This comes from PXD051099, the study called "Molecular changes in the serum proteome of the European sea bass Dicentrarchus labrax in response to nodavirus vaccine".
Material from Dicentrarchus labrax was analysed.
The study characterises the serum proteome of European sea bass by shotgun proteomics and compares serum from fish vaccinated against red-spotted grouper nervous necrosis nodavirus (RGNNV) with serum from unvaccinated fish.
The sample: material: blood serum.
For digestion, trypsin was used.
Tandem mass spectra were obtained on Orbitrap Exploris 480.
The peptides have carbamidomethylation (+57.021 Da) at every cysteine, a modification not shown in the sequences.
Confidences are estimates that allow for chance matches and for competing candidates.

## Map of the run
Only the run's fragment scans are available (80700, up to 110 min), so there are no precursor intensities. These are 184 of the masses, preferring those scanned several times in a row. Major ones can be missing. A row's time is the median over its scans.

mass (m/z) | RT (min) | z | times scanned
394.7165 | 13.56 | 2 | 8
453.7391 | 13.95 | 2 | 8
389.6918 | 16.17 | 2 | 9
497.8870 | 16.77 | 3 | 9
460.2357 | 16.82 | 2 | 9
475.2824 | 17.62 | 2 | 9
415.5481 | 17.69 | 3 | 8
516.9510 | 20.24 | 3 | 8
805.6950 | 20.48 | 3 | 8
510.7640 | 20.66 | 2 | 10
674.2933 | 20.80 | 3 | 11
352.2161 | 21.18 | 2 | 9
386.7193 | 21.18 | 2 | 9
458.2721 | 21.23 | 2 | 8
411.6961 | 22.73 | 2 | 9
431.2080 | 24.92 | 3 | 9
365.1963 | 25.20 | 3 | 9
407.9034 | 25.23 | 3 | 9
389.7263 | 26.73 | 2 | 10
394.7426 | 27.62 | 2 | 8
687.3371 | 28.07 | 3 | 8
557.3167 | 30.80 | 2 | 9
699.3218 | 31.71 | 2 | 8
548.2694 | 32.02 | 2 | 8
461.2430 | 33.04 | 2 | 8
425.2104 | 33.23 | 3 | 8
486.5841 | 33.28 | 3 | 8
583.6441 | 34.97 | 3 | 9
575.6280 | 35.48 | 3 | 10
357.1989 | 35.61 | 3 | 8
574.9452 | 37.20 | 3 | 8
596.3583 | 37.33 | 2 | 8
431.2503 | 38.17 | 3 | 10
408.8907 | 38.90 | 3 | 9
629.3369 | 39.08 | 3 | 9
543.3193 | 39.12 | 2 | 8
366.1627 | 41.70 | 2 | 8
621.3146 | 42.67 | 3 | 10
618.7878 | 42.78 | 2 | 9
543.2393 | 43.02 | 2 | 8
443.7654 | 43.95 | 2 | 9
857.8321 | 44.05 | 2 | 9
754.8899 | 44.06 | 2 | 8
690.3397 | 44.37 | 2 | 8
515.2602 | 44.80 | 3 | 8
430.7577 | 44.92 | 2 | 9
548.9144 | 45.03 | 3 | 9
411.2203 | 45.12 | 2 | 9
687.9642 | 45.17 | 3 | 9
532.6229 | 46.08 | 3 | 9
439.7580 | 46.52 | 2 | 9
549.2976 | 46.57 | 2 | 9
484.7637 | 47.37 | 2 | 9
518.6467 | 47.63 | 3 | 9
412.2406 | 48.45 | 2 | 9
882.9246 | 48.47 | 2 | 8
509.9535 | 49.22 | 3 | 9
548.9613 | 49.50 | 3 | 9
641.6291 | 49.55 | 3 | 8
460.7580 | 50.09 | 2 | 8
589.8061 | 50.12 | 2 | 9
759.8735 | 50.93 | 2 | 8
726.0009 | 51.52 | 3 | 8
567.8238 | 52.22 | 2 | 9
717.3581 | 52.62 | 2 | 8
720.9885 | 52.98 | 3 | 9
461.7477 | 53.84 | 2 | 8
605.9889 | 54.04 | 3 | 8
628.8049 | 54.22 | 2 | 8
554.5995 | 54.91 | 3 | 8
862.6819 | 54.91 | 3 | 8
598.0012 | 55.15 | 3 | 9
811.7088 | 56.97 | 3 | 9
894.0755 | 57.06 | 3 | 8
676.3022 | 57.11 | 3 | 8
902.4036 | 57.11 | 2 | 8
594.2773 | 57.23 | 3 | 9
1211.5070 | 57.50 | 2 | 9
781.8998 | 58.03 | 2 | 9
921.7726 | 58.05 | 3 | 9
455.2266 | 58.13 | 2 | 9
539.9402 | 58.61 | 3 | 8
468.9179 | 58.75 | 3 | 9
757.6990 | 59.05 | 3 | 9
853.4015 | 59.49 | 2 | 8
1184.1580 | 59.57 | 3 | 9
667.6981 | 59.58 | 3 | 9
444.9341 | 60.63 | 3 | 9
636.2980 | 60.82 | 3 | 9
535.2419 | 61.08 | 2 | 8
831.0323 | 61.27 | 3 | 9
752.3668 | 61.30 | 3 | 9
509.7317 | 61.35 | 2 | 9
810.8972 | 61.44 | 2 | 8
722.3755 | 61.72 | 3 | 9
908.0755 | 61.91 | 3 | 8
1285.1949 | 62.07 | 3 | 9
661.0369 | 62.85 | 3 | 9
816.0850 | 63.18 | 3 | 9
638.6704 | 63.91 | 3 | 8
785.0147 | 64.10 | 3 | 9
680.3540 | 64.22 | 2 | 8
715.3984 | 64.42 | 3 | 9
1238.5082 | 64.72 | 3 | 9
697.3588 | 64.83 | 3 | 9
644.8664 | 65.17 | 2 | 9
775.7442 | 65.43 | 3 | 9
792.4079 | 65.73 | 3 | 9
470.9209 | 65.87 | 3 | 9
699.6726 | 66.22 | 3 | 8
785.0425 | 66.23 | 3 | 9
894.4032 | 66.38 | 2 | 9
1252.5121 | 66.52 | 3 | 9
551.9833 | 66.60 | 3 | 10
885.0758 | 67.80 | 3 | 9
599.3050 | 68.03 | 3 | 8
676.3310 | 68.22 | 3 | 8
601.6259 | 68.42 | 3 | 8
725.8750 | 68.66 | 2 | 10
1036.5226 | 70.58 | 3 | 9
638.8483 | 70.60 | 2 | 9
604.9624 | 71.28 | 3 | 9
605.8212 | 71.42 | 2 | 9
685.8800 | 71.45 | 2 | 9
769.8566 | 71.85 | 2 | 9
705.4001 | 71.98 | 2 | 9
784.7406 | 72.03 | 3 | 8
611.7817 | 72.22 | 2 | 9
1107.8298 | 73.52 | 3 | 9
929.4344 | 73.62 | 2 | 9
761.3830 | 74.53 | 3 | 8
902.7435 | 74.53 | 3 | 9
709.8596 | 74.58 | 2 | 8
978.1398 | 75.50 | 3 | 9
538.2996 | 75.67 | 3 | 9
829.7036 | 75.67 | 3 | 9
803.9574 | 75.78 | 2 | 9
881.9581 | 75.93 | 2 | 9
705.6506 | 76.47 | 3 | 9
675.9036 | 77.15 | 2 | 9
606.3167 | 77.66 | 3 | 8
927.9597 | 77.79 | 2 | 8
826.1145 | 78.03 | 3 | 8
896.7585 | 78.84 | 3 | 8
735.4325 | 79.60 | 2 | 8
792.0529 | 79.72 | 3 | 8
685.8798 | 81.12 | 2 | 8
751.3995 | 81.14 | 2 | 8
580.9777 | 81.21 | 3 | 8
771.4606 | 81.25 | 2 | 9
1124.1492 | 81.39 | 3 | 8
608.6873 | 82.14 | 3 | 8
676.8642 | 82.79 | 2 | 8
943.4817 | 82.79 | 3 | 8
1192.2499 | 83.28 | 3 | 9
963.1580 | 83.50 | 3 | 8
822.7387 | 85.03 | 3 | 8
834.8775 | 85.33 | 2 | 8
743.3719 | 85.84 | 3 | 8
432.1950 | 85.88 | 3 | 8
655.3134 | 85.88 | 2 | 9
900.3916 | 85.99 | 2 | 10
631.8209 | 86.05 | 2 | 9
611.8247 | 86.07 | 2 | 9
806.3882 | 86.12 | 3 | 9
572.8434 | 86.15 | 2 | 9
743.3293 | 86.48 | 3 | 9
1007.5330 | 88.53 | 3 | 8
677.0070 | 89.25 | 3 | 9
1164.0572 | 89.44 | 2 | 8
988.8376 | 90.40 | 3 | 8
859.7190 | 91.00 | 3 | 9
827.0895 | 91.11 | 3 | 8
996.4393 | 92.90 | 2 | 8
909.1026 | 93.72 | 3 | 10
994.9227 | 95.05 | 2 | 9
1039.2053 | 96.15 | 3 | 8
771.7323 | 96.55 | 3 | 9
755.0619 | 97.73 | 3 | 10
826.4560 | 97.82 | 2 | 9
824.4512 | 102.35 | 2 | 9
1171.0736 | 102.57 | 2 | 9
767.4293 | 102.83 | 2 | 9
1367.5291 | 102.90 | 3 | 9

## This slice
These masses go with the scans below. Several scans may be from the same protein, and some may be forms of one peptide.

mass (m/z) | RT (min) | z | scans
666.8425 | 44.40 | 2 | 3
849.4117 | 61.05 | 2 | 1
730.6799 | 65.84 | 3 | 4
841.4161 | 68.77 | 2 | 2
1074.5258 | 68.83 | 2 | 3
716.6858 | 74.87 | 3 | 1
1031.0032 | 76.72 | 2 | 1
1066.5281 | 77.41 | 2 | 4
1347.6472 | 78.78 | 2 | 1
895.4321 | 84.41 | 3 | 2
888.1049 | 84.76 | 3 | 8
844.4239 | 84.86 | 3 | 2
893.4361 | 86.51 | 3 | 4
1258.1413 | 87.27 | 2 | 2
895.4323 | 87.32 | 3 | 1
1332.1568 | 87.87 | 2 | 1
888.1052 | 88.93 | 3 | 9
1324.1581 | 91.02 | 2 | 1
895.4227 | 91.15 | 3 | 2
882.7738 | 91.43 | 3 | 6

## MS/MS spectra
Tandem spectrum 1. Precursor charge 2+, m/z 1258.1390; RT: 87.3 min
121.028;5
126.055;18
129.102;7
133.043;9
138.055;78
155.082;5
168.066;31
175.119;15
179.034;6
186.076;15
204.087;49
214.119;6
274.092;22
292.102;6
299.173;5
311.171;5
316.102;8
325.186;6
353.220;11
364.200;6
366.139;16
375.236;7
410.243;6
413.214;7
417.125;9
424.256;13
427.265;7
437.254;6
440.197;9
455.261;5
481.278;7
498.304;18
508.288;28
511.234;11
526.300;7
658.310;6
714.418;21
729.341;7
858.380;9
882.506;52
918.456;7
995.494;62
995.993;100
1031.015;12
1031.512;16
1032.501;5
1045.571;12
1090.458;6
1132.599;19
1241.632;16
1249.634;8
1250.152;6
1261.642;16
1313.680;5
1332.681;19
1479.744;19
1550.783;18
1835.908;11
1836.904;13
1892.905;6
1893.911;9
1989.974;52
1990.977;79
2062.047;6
Putative IDs:
1. GVGLGAAPGPGMAFAESYPAPIETVR - firm
Fragment matches:
mz,ion
175.119,y1
375.236,y3
714.418,y6
882.506,y8
1045.571,y9
1132.599,y10
1261.642,y11
1332.681,y12
1479.744,y13
1550.783,y14
1835.908,y17
918.456,y17^2
1892.905,y18
1989.974,y19
995.494,y19^2
1031.015,y20^2
214.119,b3
455.261,b6
526.300,b7
437.254,b6-18
508.288,b7-18
129.102,a2
427.265,a6
498.304,a7
1249.634,prec-17^2
299.173,int GLGA
440.197,int PGPGM
511.234,int PGPGMA
995.993,y19^2 M+1
1031.512,y20^2 M+1
1836.904,y17 M+1
1893.911,y18 M+1
1990.977,y19 M+1

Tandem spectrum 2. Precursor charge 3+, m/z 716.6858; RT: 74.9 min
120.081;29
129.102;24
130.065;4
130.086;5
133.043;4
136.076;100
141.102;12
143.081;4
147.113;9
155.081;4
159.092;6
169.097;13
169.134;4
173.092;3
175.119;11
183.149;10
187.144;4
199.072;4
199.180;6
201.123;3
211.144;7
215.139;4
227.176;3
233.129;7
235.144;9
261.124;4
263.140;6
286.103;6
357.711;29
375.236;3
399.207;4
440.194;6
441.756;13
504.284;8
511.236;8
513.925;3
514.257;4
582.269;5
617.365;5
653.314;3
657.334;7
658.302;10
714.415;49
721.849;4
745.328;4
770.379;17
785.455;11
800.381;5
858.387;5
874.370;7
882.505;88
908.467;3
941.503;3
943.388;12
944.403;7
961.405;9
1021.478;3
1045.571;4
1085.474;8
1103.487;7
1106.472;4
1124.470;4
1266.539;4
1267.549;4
Putative IDs:
1. AAPGPGM(ox)AFAESYPAPIETVR - speculative
2. AAPGP(ox)GMAFAESYPAPIETVR - speculative
3. AAP(ox)GPGMAFAESYPAPIETVR - speculative
Too few site-determining ions to place the modification firmly.
Fragment matches for the first candidate:
mz,ion
175.119,y1
375.236,y3
504.284,y4
617.365,y5
714.415,y6
357.711,y6^2
785.455,y7
882.505,y8
441.756,y8^2
1045.571,y9
143.081,b2
1103.487,b12
1266.539,b13
1085.474,b12-18
141.102,int AP-28
155.081,int PG
169.097,int AP
183.149,int PI-28
201.123,int TV
211.144,int PI
233.129,int YP-28
261.124,int YP
120.081,imm(F)
136.076,imm(Y)
1267.549,b13 M+1

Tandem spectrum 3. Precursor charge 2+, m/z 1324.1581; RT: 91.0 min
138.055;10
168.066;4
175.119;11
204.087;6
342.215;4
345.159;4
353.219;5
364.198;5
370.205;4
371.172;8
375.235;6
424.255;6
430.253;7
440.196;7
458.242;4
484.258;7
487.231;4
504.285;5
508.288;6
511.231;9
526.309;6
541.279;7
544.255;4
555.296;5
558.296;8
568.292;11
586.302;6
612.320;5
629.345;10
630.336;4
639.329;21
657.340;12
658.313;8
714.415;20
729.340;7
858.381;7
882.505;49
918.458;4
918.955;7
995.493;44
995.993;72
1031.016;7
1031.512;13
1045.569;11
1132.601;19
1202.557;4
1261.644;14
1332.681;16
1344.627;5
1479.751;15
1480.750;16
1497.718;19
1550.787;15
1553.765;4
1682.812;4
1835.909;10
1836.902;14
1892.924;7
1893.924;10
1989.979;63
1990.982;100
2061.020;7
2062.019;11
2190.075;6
Putative IDs:
1. MGVGLGAAPGPGMAFAESYPAPIETVR via the M+1 peak - firm
Fragment matches:
mz,ion
175.119,y1
375.235,y3
714.415,y6
882.505,y8
1045.569,y9
1132.601,y10
1261.644,y11
1332.681,y12
1479.751,y13
1550.787,y14
1835.909,y17
918.458,y17^2
1892.924,y18
1989.979,y19
995.493,y19^2
2061.020,y20
1031.016,y20^2
345.159,b4
458.242,b5
586.302,b7
657.340,b8
568.292,b7-18
639.329,b8-18
629.345,a8
440.196,int PGPGM
511.231,int PGPGMA
918.955,y17^2 M+1
995.993,y19^2 M+1
1031.512,y20^2 M+1
1480.750,y13 M+1
1836.902,y17 M+1
1893.924,y18 M+1
1990.982,y19 M+1
2062.019,y20 M+1

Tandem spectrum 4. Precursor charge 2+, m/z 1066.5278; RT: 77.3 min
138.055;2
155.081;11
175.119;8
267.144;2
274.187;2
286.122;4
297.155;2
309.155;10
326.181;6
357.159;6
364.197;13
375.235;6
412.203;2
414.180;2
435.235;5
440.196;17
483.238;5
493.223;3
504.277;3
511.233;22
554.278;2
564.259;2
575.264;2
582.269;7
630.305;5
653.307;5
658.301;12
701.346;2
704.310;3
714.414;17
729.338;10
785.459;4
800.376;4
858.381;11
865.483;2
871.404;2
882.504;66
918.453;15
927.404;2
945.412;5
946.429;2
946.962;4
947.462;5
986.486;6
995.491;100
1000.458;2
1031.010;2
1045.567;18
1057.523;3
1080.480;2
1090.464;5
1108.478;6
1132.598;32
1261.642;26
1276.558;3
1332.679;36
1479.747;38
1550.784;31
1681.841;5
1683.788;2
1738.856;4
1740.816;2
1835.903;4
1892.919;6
Compared with scan 1, this peptide measures about 383.22 Da lighter. Recurring here: that scan's y12, y13, y14, y17, y17^2, y18, y19^2 and y20^2.
Putative IDs:
1. AAPGPGMAFAESYPAPIETVR - firm
Fragment matches:
mz,ion
175.119,y1
274.187,y2
375.235,y3
504.277,y4
714.414,y6
882.504,y8
1045.567,y9
1132.598,y10
1261.642,y11
1332.679,y12
1479.747,y13
1550.784,y14
1738.856,y16
1835.903,y17
918.453,y17^2
1892.919,y18
946.962,y18^2
995.491,y19^2
1031.010,y20^2
297.155,b4
582.269,b7
653.307,b8
800.376,b9
1000.458,b11
865.483,y8-17
986.486,y19-18^2
564.259,b7-18
554.278,a7
1057.523,prec-18^2
155.081,int PG
286.122,int PGM
309.155,int PGPG
357.159,int PGMA
440.196,int PGPGM
511.233,int PGPGMA
575.264,int PGMAFA
947.462,y18^2 M+1

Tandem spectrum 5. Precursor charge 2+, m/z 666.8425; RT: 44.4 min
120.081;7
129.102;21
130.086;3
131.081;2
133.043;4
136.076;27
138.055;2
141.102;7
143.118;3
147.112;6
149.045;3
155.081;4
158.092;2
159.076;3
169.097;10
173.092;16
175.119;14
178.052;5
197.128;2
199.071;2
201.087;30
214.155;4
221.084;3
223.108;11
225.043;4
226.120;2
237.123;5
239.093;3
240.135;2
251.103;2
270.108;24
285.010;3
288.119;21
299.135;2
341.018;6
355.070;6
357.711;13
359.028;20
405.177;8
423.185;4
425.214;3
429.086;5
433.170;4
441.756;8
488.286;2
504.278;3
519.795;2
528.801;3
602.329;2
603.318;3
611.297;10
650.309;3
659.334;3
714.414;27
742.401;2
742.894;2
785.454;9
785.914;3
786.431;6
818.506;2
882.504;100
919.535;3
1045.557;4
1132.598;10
Compared with scan 4, the neutral mass is about 799.37 Da lighter. Recurring here: scan 4's y1, y4, y6, y8 and y10. Moved by the same mass: scan 4's b11 to 201.087 (b2 here).
Putative IDs:
1. AESYPAPIETVR - firm
Fragment matches:
mz,ion
175.119,y1
504.278,y4
714.414,y6
357.711,y6^2
785.454,y7
882.504,y8
441.756,y8^2
1132.598,y10
201.087,b2
288.119,b3
158.092,y1-17
270.108,b3-18
433.170,b4-18
173.092,a2
141.102,int PA-28
169.097,int PA
223.108,int SY-28
251.103,int SY
136.076,imm(Y)

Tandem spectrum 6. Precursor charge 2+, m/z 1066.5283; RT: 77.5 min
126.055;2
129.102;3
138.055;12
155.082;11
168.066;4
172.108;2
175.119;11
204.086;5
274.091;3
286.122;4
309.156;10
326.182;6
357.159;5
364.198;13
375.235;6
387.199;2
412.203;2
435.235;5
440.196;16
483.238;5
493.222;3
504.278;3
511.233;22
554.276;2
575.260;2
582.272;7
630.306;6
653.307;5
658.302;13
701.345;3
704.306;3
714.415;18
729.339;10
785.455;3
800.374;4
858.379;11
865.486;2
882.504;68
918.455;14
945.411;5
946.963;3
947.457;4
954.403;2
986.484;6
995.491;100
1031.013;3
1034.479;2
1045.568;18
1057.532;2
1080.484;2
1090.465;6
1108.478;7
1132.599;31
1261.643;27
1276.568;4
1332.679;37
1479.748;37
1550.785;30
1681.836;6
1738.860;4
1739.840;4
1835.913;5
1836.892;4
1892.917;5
Same precursor as scan 4 and at about the same time. The peaks in common include scan 4's y14, y16, y17, y17^2, y18, y18^2, y19^2 and y20^2.
Putative IDs:
1. AAPGPGMAFAESYPAPIETVR - firm
Fragment matches:
mz,ion
175.119,y1
375.235,y3
504.278,y4
714.415,y6
785.455,y7
882.504,y8
1045.568,y9
1132.599,y10
1261.643,y11
1332.679,y12
1479.748,y13
1550.785,y14
1681.836,y15
1738.860,y16
1835.913,y17
918.455,y17^2
1892.917,y18
946.963,y18^2
995.491,y19^2
1031.013,y20^2
582.272,b7
653.307,b8
800.374,b9
865.486,y8-17
986.484,y19-18^2
554.276,a7
1057.532,prec-18^2
155.082,int PG
286.122,int PGM
309.156,int PGPG
357.159,int PGMA
440.196,int PGPGM
511.233,int PGPGMA
947.457,y18^2 M+1

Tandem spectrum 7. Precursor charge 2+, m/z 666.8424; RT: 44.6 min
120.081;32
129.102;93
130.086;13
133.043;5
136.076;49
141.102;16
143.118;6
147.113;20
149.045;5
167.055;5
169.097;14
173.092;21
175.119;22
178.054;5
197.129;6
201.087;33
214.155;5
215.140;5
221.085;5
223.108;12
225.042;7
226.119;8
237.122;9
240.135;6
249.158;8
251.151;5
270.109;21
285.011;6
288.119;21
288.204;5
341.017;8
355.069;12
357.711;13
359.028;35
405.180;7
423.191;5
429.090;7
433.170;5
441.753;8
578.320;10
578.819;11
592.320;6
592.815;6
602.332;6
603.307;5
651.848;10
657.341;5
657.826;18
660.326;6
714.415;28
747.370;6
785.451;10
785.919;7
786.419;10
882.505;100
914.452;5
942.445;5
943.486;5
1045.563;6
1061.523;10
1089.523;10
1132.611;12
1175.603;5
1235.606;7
The same precursor as scan 5 and at about the same time. Recurring here: that scan's b2, b3, y1, y6, y6^2, y7, y8 and y8^2.
Putative IDs:
1. AESYPAPIETVR - firm
Fragment matches:
mz,ion
175.119,y1
714.415,y6
357.711,y6^2
785.451,y7
882.505,y8
441.753,y8^2
1045.563,y9
201.087,b2
288.119,b3
270.109,b3-18
433.170,b4-18
173.092,a2
141.102,int PA-28
169.097,int PA
136.076,imm(Y)

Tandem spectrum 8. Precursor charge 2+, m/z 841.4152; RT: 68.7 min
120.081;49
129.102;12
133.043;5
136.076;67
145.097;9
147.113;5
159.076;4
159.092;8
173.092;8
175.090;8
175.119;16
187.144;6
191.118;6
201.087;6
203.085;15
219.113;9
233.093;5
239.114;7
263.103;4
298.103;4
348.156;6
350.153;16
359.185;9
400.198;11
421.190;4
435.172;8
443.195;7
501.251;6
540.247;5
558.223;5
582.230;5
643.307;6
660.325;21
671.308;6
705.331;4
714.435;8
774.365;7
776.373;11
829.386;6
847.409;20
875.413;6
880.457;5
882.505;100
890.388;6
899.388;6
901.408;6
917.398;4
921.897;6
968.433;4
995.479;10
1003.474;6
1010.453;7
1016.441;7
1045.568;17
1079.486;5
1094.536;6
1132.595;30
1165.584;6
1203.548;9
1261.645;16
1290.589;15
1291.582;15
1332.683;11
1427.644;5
Compared with scan 5, this peptide measures about 349.15 Da heavier. Recurring here: scan 5's y1, y8 and y10.
Putative IDs:
1. MAFAESYPAPIETVR - firm
Fragment matches:
mz,ion
175.119,y1
882.505,y8
1045.568,y9
1132.595,y10
1261.645,y11
1332.683,y12
203.085,b2
350.153,b3
421.190,b4
175.090,a2
173.092,int AE-28
191.118,int AF-28
201.087,int AE
219.113,int AF
348.156,int FAE
120.081,imm(F)
136.076,imm(Y)

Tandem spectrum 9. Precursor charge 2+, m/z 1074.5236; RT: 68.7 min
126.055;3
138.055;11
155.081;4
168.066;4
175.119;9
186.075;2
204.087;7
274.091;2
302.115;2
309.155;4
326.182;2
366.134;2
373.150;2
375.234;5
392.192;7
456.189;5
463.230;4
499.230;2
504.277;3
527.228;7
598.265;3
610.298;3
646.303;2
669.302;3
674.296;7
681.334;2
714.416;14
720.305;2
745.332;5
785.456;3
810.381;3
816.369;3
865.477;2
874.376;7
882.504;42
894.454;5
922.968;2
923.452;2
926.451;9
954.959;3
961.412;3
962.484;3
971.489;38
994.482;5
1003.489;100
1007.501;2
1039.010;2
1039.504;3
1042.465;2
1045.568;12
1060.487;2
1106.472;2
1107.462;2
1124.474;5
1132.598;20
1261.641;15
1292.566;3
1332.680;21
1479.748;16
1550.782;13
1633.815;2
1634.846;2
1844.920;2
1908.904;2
Relative to scan 6, this peptide measures about 15.99 Da heavier. Shared peaks include scan 6's y7, y8, y9, y10, y11, y12, y13 and y14. Shifted by that mass, divided by the ion's charge: that scan's b7 to 598.265, b8 to 669.302, b9 to 816.369, y17^2 to 926.451, y18 to 1908.904.
Putative IDs:
1. AAPGP(ox)GMAFAESYPAPIETVR - fair
2. AAPGPGM(ox)AFAESYPAPIETVR - speculative
Too few site-determining ions to place the modification firmly.
Fragment matches for the first candidate:
mz,ion
175.119,y1
375.234,y3
504.277,y4
714.416,y6
785.456,y7
882.504,y8
1045.568,y9
1132.598,y10
1261.641,y11
1332.680,y12
1479.748,y13
1550.782,y14
926.451,y17^2
1908.904,y18
954.959,y18^2
1003.489,y19^2
1039.010,y20^2
598.265,b7
669.302,b8
816.369,b9
865.477,y8-17
994.482,y19-18^2
392.192,b5-18
155.081,int PG
302.115,int P(ox)GM
456.189,int PGP(ox)GM
527.228,int PGP(ox)GMA
1039.504,y20^2 M+1

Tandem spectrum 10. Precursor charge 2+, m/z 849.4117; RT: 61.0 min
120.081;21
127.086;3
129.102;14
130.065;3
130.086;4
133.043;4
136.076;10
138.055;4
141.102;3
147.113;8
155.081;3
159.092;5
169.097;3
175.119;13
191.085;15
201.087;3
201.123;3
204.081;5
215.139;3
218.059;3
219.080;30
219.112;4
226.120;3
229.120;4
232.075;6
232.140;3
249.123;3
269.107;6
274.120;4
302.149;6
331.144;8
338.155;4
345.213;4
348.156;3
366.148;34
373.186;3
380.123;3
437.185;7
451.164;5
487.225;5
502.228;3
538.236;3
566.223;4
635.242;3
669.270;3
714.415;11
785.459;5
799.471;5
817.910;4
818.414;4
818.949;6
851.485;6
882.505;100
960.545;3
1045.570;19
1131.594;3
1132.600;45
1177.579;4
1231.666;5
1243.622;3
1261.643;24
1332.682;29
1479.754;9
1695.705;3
Relative to scan 8, the neutral mass is about 15.99 Da heavier. Shared peaks include scan 8's y1, y8, y9, y10, y11 and y12. Shifted by that mass: that scan's b2 to 219.080, b3 to 366.148, b4 to 437.185.
Putative IDs:
1. M(ox)AFAESYPAPIETVR - firm
Fragment matches:
mz,ion
175.119,y1
714.415,y6
785.459,y7
882.505,y8
1045.570,y9
1132.600,y10
1261.643,y11
1332.682,y12
1479.754,y13
219.080,b2
366.148,b3
437.185,b4
566.223,b5
1243.622,y11-18
155.081,b2-64
302.149,b3-64
373.186,b4-64
502.228,b5-64
191.085,a2
338.155,a3
538.236,a5
141.102,int PA-28
169.097,int PA
201.087,int AE
201.123,int TV
219.112,int AF
348.156,int FAE
120.081,imm(F)
136.076,imm(Y)

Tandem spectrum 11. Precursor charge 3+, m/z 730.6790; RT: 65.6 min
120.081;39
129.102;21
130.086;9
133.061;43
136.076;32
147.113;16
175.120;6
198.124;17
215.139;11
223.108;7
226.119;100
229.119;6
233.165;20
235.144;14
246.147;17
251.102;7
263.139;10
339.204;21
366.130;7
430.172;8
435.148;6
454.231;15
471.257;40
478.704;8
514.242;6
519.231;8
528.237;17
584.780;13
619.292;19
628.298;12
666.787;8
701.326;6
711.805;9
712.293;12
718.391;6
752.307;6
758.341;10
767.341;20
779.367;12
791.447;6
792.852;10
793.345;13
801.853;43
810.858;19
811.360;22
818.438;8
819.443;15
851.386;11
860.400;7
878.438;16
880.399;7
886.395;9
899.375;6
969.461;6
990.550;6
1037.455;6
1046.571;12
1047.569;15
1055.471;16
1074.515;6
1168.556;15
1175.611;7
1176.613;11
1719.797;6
Putative IDs:
1. EYHQGHFGVISYDSVPQIN - firm
Fragment matches:
mz,ion
133.061,y1
246.147,y2
471.257,y4
430.172,b3
752.307,b6
899.375,b7
478.704,b8^2
1055.471,b9
528.237,b9^2
1168.556,b10
584.780,b10^2
628.298,b11^2
767.341,b13^2
810.858,b14^2
1719.797,b15
860.400,b15^2
229.119,y2-17
454.231,y4-17
1037.455,b9-18
519.231,b9-18^2
619.292,b11-18^2
758.341,b13-18^2
801.853,b14-18^2
851.386,b15-18^2
198.124,int PQ-28
223.108,int SY-28
226.119,int PQ
251.102,int SY
339.204,int PQI
366.130,int SYD
120.081,imm(F)
136.076,imm(Y)
811.360,b14^2 M+1

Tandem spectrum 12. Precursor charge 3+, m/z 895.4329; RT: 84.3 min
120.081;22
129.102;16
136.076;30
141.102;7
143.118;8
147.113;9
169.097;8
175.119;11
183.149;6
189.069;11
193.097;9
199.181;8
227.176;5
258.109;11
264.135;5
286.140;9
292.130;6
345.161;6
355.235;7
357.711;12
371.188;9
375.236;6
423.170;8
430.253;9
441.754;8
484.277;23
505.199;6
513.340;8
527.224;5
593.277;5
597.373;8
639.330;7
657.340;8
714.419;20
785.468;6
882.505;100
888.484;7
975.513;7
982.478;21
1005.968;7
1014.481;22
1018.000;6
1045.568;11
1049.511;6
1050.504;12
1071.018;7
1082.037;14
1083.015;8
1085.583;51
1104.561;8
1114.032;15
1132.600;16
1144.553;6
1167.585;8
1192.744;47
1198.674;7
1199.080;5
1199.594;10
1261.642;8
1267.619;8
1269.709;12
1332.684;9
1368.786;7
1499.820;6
Putative IDs: unknown

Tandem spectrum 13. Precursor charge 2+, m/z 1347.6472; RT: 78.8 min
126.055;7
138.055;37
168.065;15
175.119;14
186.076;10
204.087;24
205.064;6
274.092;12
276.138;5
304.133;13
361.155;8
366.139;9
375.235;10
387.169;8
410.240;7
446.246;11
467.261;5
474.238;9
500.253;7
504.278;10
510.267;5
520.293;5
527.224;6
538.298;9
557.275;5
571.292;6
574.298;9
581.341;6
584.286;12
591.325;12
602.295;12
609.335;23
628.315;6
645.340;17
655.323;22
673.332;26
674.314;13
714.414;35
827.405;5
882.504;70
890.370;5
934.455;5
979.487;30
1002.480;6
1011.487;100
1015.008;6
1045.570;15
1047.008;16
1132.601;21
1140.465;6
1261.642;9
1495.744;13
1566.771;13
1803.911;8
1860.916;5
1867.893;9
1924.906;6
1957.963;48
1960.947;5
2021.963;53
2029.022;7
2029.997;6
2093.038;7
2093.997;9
Against scan 10, this peptide measures about 996.47 Da heavier. Recurring here: that scan's y1, y6, y8, y9, y10 and y11.
Putative IDs:
1. M(ox)GVGLGAAPGPGM(diox)AFAESYPAPIETVR - good
Fragment matches:
mz,ion
175.119,y1
375.235,y3
504.278,y4
714.414,y6
882.504,y8
1045.570,y9
1132.601,y10
1261.642,y11
1867.893,y17
934.455,y17^2
1924.906,y18
2021.963,y19
1011.487,y19^2
1047.008,y20^2
205.064,b2
304.133,b3
361.155,b4
474.238,b5
602.295,b7
673.332,b8
827.405,b10
1002.480,y19-18^2
410.240,b5-64
467.261,b6-64
538.298,b7-64
584.286,b7-18
609.335,b8-64
655.323,b8-18
276.138,a3
446.246,a5
574.298,a7
645.340,a8

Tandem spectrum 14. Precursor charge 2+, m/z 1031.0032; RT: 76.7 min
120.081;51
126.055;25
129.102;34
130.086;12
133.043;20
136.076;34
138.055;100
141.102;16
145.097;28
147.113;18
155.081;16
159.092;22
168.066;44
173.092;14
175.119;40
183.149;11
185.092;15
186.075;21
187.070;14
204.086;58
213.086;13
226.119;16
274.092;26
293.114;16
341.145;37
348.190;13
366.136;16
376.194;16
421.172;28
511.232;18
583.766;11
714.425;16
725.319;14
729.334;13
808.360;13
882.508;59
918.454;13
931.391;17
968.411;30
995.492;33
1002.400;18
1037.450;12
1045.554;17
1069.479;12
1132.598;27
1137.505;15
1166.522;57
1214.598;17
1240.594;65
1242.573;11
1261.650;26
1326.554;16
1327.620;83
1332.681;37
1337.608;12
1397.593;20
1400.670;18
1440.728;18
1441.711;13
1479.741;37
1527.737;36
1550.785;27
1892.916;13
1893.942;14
Compared with scan 4, the neutral mass is about 71.05 Da lighter. The peaks in common include scan 4's y10, y11, y12, y13, y14, y17^2, y18 and y19^2. Shifted by that mass: scan 4's b7 to 511.232 (b6 here), b9 to 729.334 (b8 here).
Putative IDs:
1. APGPGMAFAESYPAPIETVR - good
Fragment matches:
mz,ion
175.119,y1
714.425,y6
882.508,y8
1045.554,y9
1132.598,y10
1261.650,y11
1332.681,y12
1479.741,y13
1550.785,y14
918.454,y17^2
1892.916,y18
995.492,y19^2
226.119,b3
511.232,b6
729.334,b8
141.102,a2
120.081,imm(F)
136.076,imm(Y)

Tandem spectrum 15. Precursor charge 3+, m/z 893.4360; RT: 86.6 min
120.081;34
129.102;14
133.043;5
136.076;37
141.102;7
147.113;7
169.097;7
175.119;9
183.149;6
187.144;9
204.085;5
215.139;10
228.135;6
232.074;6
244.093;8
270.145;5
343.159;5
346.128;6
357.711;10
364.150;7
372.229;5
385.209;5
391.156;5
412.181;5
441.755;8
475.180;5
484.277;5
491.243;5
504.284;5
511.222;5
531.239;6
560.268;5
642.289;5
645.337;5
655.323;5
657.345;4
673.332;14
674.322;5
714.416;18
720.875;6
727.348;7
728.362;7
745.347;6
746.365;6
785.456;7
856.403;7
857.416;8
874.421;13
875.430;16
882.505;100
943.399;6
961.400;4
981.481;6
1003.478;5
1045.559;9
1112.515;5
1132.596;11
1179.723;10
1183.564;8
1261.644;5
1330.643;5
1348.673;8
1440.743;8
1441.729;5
Against scan 13, the neutral mass is about 15.99 Da lighter. Shared peaks include scan 13's b8, y1, y4, y6, y8, y9, y10 and y11. Shifted by that mass, divided by the ion's charge: that scan's y19^2 to 1003.478.
Putative IDs:
1. M(ox)GVGLGAAPGPGM(ox)AFAESYPAPIETVR - good
Fragment matches:
mz,ion
175.119,y1
504.284,y4
714.416,y6
357.711,y6^2
785.456,y7
882.505,y8
441.755,y8^2
1045.559,y9
1132.596,y10
1261.644,y11
1003.478,y19^2
673.332,b8
981.481,b12
655.323,b8-18
645.337,a8
141.102,int AP-28
169.097,int AP
228.135,int GLG
120.081,imm(F)
136.076,imm(Y)

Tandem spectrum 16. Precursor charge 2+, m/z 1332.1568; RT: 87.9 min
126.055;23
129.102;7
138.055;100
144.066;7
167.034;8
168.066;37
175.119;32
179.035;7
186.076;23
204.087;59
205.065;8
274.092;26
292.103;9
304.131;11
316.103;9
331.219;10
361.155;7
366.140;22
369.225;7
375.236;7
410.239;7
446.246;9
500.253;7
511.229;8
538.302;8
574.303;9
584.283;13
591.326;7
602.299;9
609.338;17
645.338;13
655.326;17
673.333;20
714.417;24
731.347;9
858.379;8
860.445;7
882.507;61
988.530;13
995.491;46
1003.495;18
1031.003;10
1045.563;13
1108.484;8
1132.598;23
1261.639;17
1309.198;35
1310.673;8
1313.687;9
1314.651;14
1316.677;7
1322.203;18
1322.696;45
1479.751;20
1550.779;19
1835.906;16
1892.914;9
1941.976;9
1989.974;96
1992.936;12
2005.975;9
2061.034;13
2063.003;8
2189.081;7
Putative IDs:
1. M(ox)GVGLGAAPGPGMAFAESYPAPIETVR via the M+1 peak - firm
Fragment matches:
mz,ion
175.119,y1
375.236,y3
714.417,y6
882.507,y8
1045.563,y9
1132.598,y10
1261.639,y11
1479.751,y13
1550.779,y14
1835.906,y17
1892.914,y18
1989.974,y19
995.491,y19^2
2061.034,y20
1031.003,y20^2
2189.081,y22
205.065,b2
304.131,b3
361.155,b4
602.299,b7
673.333,b8
1314.651,y12-18
410.239,b5-64
538.302,b7-64
584.283,b7-18
609.338,b8-64
655.326,b8-18
574.303,a7
645.338,a8

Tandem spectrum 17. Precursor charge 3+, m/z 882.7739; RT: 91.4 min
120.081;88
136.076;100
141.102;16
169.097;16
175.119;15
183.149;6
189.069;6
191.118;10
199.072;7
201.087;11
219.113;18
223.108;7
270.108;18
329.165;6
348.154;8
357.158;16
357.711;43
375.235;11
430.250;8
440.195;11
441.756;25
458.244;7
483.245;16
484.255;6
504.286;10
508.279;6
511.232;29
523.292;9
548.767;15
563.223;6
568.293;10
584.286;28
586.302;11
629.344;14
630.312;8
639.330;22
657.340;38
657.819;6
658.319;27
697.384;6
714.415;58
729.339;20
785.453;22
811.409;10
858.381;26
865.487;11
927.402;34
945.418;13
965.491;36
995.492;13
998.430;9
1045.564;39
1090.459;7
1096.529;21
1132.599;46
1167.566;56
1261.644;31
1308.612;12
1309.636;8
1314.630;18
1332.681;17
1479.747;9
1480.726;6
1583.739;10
Compared with scan 15, this peptide measures about 31.99 Da lighter. Recurring here: scan 15's y1, y6, y6^2, y7, y8^2, y9, y10 and y11.
Putative IDs:
1. MGVGLGAAPGPGMAFAESYPAPIETVR - firm
Fragment matches:
mz,ion
175.119,y1
375.235,y3
714.415,y6
357.711,y6^2
785.453,y7
441.756,y8^2
1045.564,y9
523.292,y9^2
1132.599,y10
1261.644,y11
1332.681,y12
1479.747,y13
995.492,y19^2
189.069,b2
458.244,b5
586.302,b7
657.340,b8
811.409,b10
965.491,b12
1096.529,b13
1167.566,b14
1314.630,b15
697.384,y6-17
568.293,b7-18
639.330,b8-18
1583.739,b18-18
430.250,a5
629.344,a8
141.102,int AP-28
169.097,int AP
191.118,int AF-28
201.087,int AE
219.113,int AF
348.154,int FAE
357.158,int PGMA
440.195,int PGPGM
508.279,int PAPIE
511.232,int PGPGMA
120.081,imm(F)
136.076,imm(Y)

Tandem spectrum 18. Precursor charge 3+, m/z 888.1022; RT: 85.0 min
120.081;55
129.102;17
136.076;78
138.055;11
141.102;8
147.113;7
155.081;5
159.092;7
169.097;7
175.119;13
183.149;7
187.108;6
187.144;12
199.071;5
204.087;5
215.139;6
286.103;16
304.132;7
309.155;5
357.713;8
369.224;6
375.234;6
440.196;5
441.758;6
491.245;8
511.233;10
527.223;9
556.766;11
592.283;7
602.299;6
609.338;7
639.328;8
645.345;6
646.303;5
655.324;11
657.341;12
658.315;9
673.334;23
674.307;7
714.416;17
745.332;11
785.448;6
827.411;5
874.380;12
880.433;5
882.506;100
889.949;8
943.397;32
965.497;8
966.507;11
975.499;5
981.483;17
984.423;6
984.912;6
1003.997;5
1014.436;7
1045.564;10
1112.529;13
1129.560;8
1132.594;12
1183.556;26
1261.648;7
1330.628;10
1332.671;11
Against scan 15, this peptide measures about 16.00 Da lighter. Shared peaks include scan 15's y6, y6^2, y7, y8, y8^2, y9, y10 and y11.
Putative IDs:
1. M(ox)GVGLGAAPGPGMAFAESYPAPIETVR - firm
Fragment matches:
mz,ion
175.119,y1
375.234,y3
714.416,y6
357.713,y6^2
785.448,y7
882.506,y8
441.758,y8^2
1045.564,y9
1132.594,y10
1261.648,y11
1332.671,y12
304.132,b3
602.299,b7
673.334,b8
827.411,b10
981.483,b12
1112.529,b13
1183.556,b14
1330.628,b15
609.338,b8-64
655.324,b8-18
141.102,int AP-28
155.081,int PG
169.097,int AP
309.155,int PGPG
440.196,int PGPGM
511.233,int PGPGMA
120.081,imm(F)
136.076,imm(Y)

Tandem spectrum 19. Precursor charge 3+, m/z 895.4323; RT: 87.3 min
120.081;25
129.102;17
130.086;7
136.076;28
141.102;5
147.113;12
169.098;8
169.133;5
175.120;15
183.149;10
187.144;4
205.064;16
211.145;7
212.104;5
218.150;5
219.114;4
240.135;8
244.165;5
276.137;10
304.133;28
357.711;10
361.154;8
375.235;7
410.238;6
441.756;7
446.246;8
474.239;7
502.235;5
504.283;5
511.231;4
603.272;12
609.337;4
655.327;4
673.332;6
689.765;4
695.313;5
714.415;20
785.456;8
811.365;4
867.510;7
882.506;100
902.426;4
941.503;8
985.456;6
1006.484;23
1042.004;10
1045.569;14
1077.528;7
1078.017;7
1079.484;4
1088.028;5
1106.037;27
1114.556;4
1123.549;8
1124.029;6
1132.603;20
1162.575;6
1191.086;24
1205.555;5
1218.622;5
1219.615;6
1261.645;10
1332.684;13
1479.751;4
Putative IDs: unidentified

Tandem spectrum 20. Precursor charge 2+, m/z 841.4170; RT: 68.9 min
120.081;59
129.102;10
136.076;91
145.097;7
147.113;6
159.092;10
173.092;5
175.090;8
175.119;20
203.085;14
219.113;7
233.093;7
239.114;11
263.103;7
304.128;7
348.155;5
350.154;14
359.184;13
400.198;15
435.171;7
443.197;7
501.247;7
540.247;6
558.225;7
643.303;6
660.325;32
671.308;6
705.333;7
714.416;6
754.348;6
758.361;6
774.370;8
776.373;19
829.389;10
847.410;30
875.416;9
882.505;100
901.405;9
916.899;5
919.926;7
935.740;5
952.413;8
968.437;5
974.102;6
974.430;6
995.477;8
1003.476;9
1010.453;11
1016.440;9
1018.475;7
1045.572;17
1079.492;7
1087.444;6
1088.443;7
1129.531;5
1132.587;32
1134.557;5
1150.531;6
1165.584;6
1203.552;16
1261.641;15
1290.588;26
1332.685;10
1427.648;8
Same precursor as scan 8 and at about the same time. The peaks in common include scan 8's b2, b3, y1, y8, y9, y11 and y12.
Putative IDs:
1. MAFAESYPAPIETVR - firm
Fragment matches:
mz,ion
175.119,y1
714.416,y6
882.505,y8
1045.572,y9
1261.641,y11
1332.685,y12
203.085,b2
350.154,b3
175.090,a2
219.113,int AF
348.155,int FAE
120.081,imm(F)
136.076,imm(Y)

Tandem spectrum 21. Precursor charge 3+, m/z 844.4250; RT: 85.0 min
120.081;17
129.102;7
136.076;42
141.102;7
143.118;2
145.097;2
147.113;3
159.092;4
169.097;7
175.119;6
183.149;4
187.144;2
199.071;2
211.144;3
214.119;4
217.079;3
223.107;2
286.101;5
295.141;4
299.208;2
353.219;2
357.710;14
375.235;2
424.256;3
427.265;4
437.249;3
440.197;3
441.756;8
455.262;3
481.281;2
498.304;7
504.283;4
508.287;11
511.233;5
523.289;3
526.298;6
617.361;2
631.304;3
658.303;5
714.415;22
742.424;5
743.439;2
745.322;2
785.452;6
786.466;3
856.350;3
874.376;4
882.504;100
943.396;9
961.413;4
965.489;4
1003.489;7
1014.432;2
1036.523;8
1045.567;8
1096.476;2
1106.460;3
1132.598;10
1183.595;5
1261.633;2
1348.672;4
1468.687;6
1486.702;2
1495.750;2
Putative IDs:
1. GVGLGAAPGPGM(ox)AFAESYPAPIETVR - tentative
2. GVGLGAAP(ox)GPGMAFAESYPAPIETVR - speculative
3. GVGLGAAPGP(ox)GMAFAESYPAPIETVR - speculative
Too few site-determining ions to place the modification firmly.
Fragment matches for the first candidate:
mz,ion
175.119,y1
375.235,y3
504.283,y4
617.361,y5
714.415,y6
357.710,y6^2
785.452,y7
882.504,y8
441.756,y8^2
1045.567,y9
523.289,y9^2
1132.598,y10
1261.633,y11
1003.489,y19^2
214.119,b3
455.262,b6
526.298,b7
1486.702,b17
437.249,b6-18
508.287,b7-18
1468.687,b17-18
129.102,a2
427.265,a6
498.304,a7
141.102,int AP-28
169.097,int AP
183.149,int PI-28
211.144,int PI
120.081,imm(F)
136.076,imm(Y)

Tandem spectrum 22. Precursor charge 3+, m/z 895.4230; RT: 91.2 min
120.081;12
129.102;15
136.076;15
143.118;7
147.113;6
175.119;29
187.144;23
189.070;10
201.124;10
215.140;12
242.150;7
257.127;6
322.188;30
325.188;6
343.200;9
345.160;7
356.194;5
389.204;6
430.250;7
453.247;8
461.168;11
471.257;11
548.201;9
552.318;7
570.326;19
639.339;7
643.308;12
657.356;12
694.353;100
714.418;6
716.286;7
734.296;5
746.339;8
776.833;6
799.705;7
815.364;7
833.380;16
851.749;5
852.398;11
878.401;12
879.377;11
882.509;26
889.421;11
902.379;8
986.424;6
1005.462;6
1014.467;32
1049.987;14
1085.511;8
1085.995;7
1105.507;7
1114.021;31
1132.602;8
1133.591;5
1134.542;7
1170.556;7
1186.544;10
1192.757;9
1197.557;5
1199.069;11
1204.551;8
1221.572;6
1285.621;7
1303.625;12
Putative IDs:
1. MGVGLGAAPGPGMAFAESYPAPIETVR and a calcium ion in place of two protons (+37.947 Da), position not fixed by the fragments - tentative
Fragment matches:
mz,ion
175.119,y1
714.418,y6
882.509,y8
1132.602,y10
1014.467,y19^2
1049.987,y20^2
1085.511,y21^2
1114.021,y22^2
1170.556,y23^2
1199.069,y24^2
851.749,y26^3
189.070,b2
345.160,b4
1005.462,y19-18^2
1105.507,y22-17^2
889.421,prec-18^3
242.150,int LGA
120.081,imm(F)
136.076,imm(Y)

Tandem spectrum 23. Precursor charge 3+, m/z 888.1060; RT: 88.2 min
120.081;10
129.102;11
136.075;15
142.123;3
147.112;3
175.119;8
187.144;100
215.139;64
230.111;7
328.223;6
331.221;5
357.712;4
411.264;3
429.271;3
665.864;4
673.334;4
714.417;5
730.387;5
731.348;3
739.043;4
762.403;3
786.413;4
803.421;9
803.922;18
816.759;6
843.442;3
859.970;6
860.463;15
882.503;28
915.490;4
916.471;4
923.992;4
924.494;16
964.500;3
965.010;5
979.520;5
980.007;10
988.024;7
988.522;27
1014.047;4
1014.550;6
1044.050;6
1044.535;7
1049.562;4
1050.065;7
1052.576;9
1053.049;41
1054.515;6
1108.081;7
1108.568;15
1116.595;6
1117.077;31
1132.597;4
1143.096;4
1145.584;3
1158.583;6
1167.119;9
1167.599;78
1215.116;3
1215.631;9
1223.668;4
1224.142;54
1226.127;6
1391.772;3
Putative IDs:
1. M(ox)GVGLGAAPGPGMAFAESYPAPIETVR - tentative
2. MGVGLGAAPGPGM(ox)AFAESYPAPIETVR - speculative
Too few site-determining ions to place the modification firmly.
Fragment matches for the first candidate:
mz,ion
175.119,y1
714.417,y6
357.712,y6^2
882.503,y8
1132.597,y10
673.334,b8
860.463,b11-64
120.081,imm(F)
136.075,imm(Y)

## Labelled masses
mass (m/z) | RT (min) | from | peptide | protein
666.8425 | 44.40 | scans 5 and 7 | AESYPAPIETVR | Alpha-2-macroglobulin (A0A8P4G730)
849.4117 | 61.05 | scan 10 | M(ox)AFAESYPAPIETVR | Alpha-2-macroglobulin (A0A8P4G730)
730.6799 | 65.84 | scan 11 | EYHQGHFGVISYDSVPQIN | Alpha-2-macroglobulin (A0A8P4G730)
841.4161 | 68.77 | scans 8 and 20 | MAFAESYPAPIETVR | Alpha-2-macroglobulin (A0A8P4G730)
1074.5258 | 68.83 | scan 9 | AAPGP(ox)GMAFAESYPAPIETVR (site uncertain) | Alpha-2-macroglobulin (A0A8P4G730)
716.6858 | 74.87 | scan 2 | AAPGPGM(ox)AFAESYPAPIETVR (site uncertain) | Alpha-2-macroglobulin (A0A8P4G730)
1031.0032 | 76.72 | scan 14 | APGPGMAFAESYPAPIETVR | Alpha-2-macroglobulin (A0A8P4G730)
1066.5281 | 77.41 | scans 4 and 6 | AAPGPGMAFAESYPAPIETVR | Alpha-2-macroglobulin (A0A8P4G730)
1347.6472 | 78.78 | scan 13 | M(ox)GVGLGAAPGPGM(diox)AFAESYPAPIETVR | Alpha-2-macroglobulin (A0A8P4G730)
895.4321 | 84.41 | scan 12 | unknown | -
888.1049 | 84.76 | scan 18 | M(ox)GVGLGAAPGPGMAFAESYPAPIETVR | Alpha-2-macroglobulin (A0A8P4G730)
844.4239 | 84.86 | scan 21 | GVGLGAAPGPGM(ox)AFAESYPAPIETVR (site uncertain) | Alpha-2-macroglobulin (A0A8P4G730)
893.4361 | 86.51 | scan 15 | M(ox)GVGLGAAPGPGM(ox)AFAESYPAPIETVR | Alpha-2-macroglobulin (A0A8P4G730)
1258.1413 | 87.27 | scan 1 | GVGLGAAPGPGMAFAESYPAPIETVR | Alpha-2-macroglobulin (A0A8P4G730)
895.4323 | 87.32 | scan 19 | unknown | -
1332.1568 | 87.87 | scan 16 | M(ox)GVGLGAAPGPGMAFAESYPAPIETVR via the M+1 peak | Alpha-2-macroglobulin (A0A8P4G730)
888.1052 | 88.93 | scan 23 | M(ox)GVGLGAAPGPGMAFAESYPAPIETVR (only a guess) | Alpha-2-macroglobulin (A0A8P4G730), if the peptide is right
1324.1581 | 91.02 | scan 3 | MGVGLGAAPGPGMAFAESYPAPIETVR via the M+1 peak | Alpha-2-macroglobulin (A0A8P4G730)
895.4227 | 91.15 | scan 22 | MGVGLGAAPGPGMAFAESYPAPIETVR and a calcium ion in place of two protons (+37.947 Da), position not fixed by the fragments (only a guess) | Alpha-2-macroglobulin (A0A8P4G730), if the peptide is right
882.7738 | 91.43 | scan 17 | MGVGLGAAPGPGMAFAESYPAPIETVR | Alpha-2-macroglobulin (A0A8P4G730)

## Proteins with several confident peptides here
- Scans 1, 2, 3, 4, 5, 6, 7, 8, 9, 10, 11, 13, 14, 15, 16, 17, 18, 20 and 21: 7 peptides of Alpha-2-macroglobulin (LOC127362165, A0A8P4G730). These scans cover residues 701-719 and 721-747 of its 1460 residues. Scans 22 and 23 may belong here too.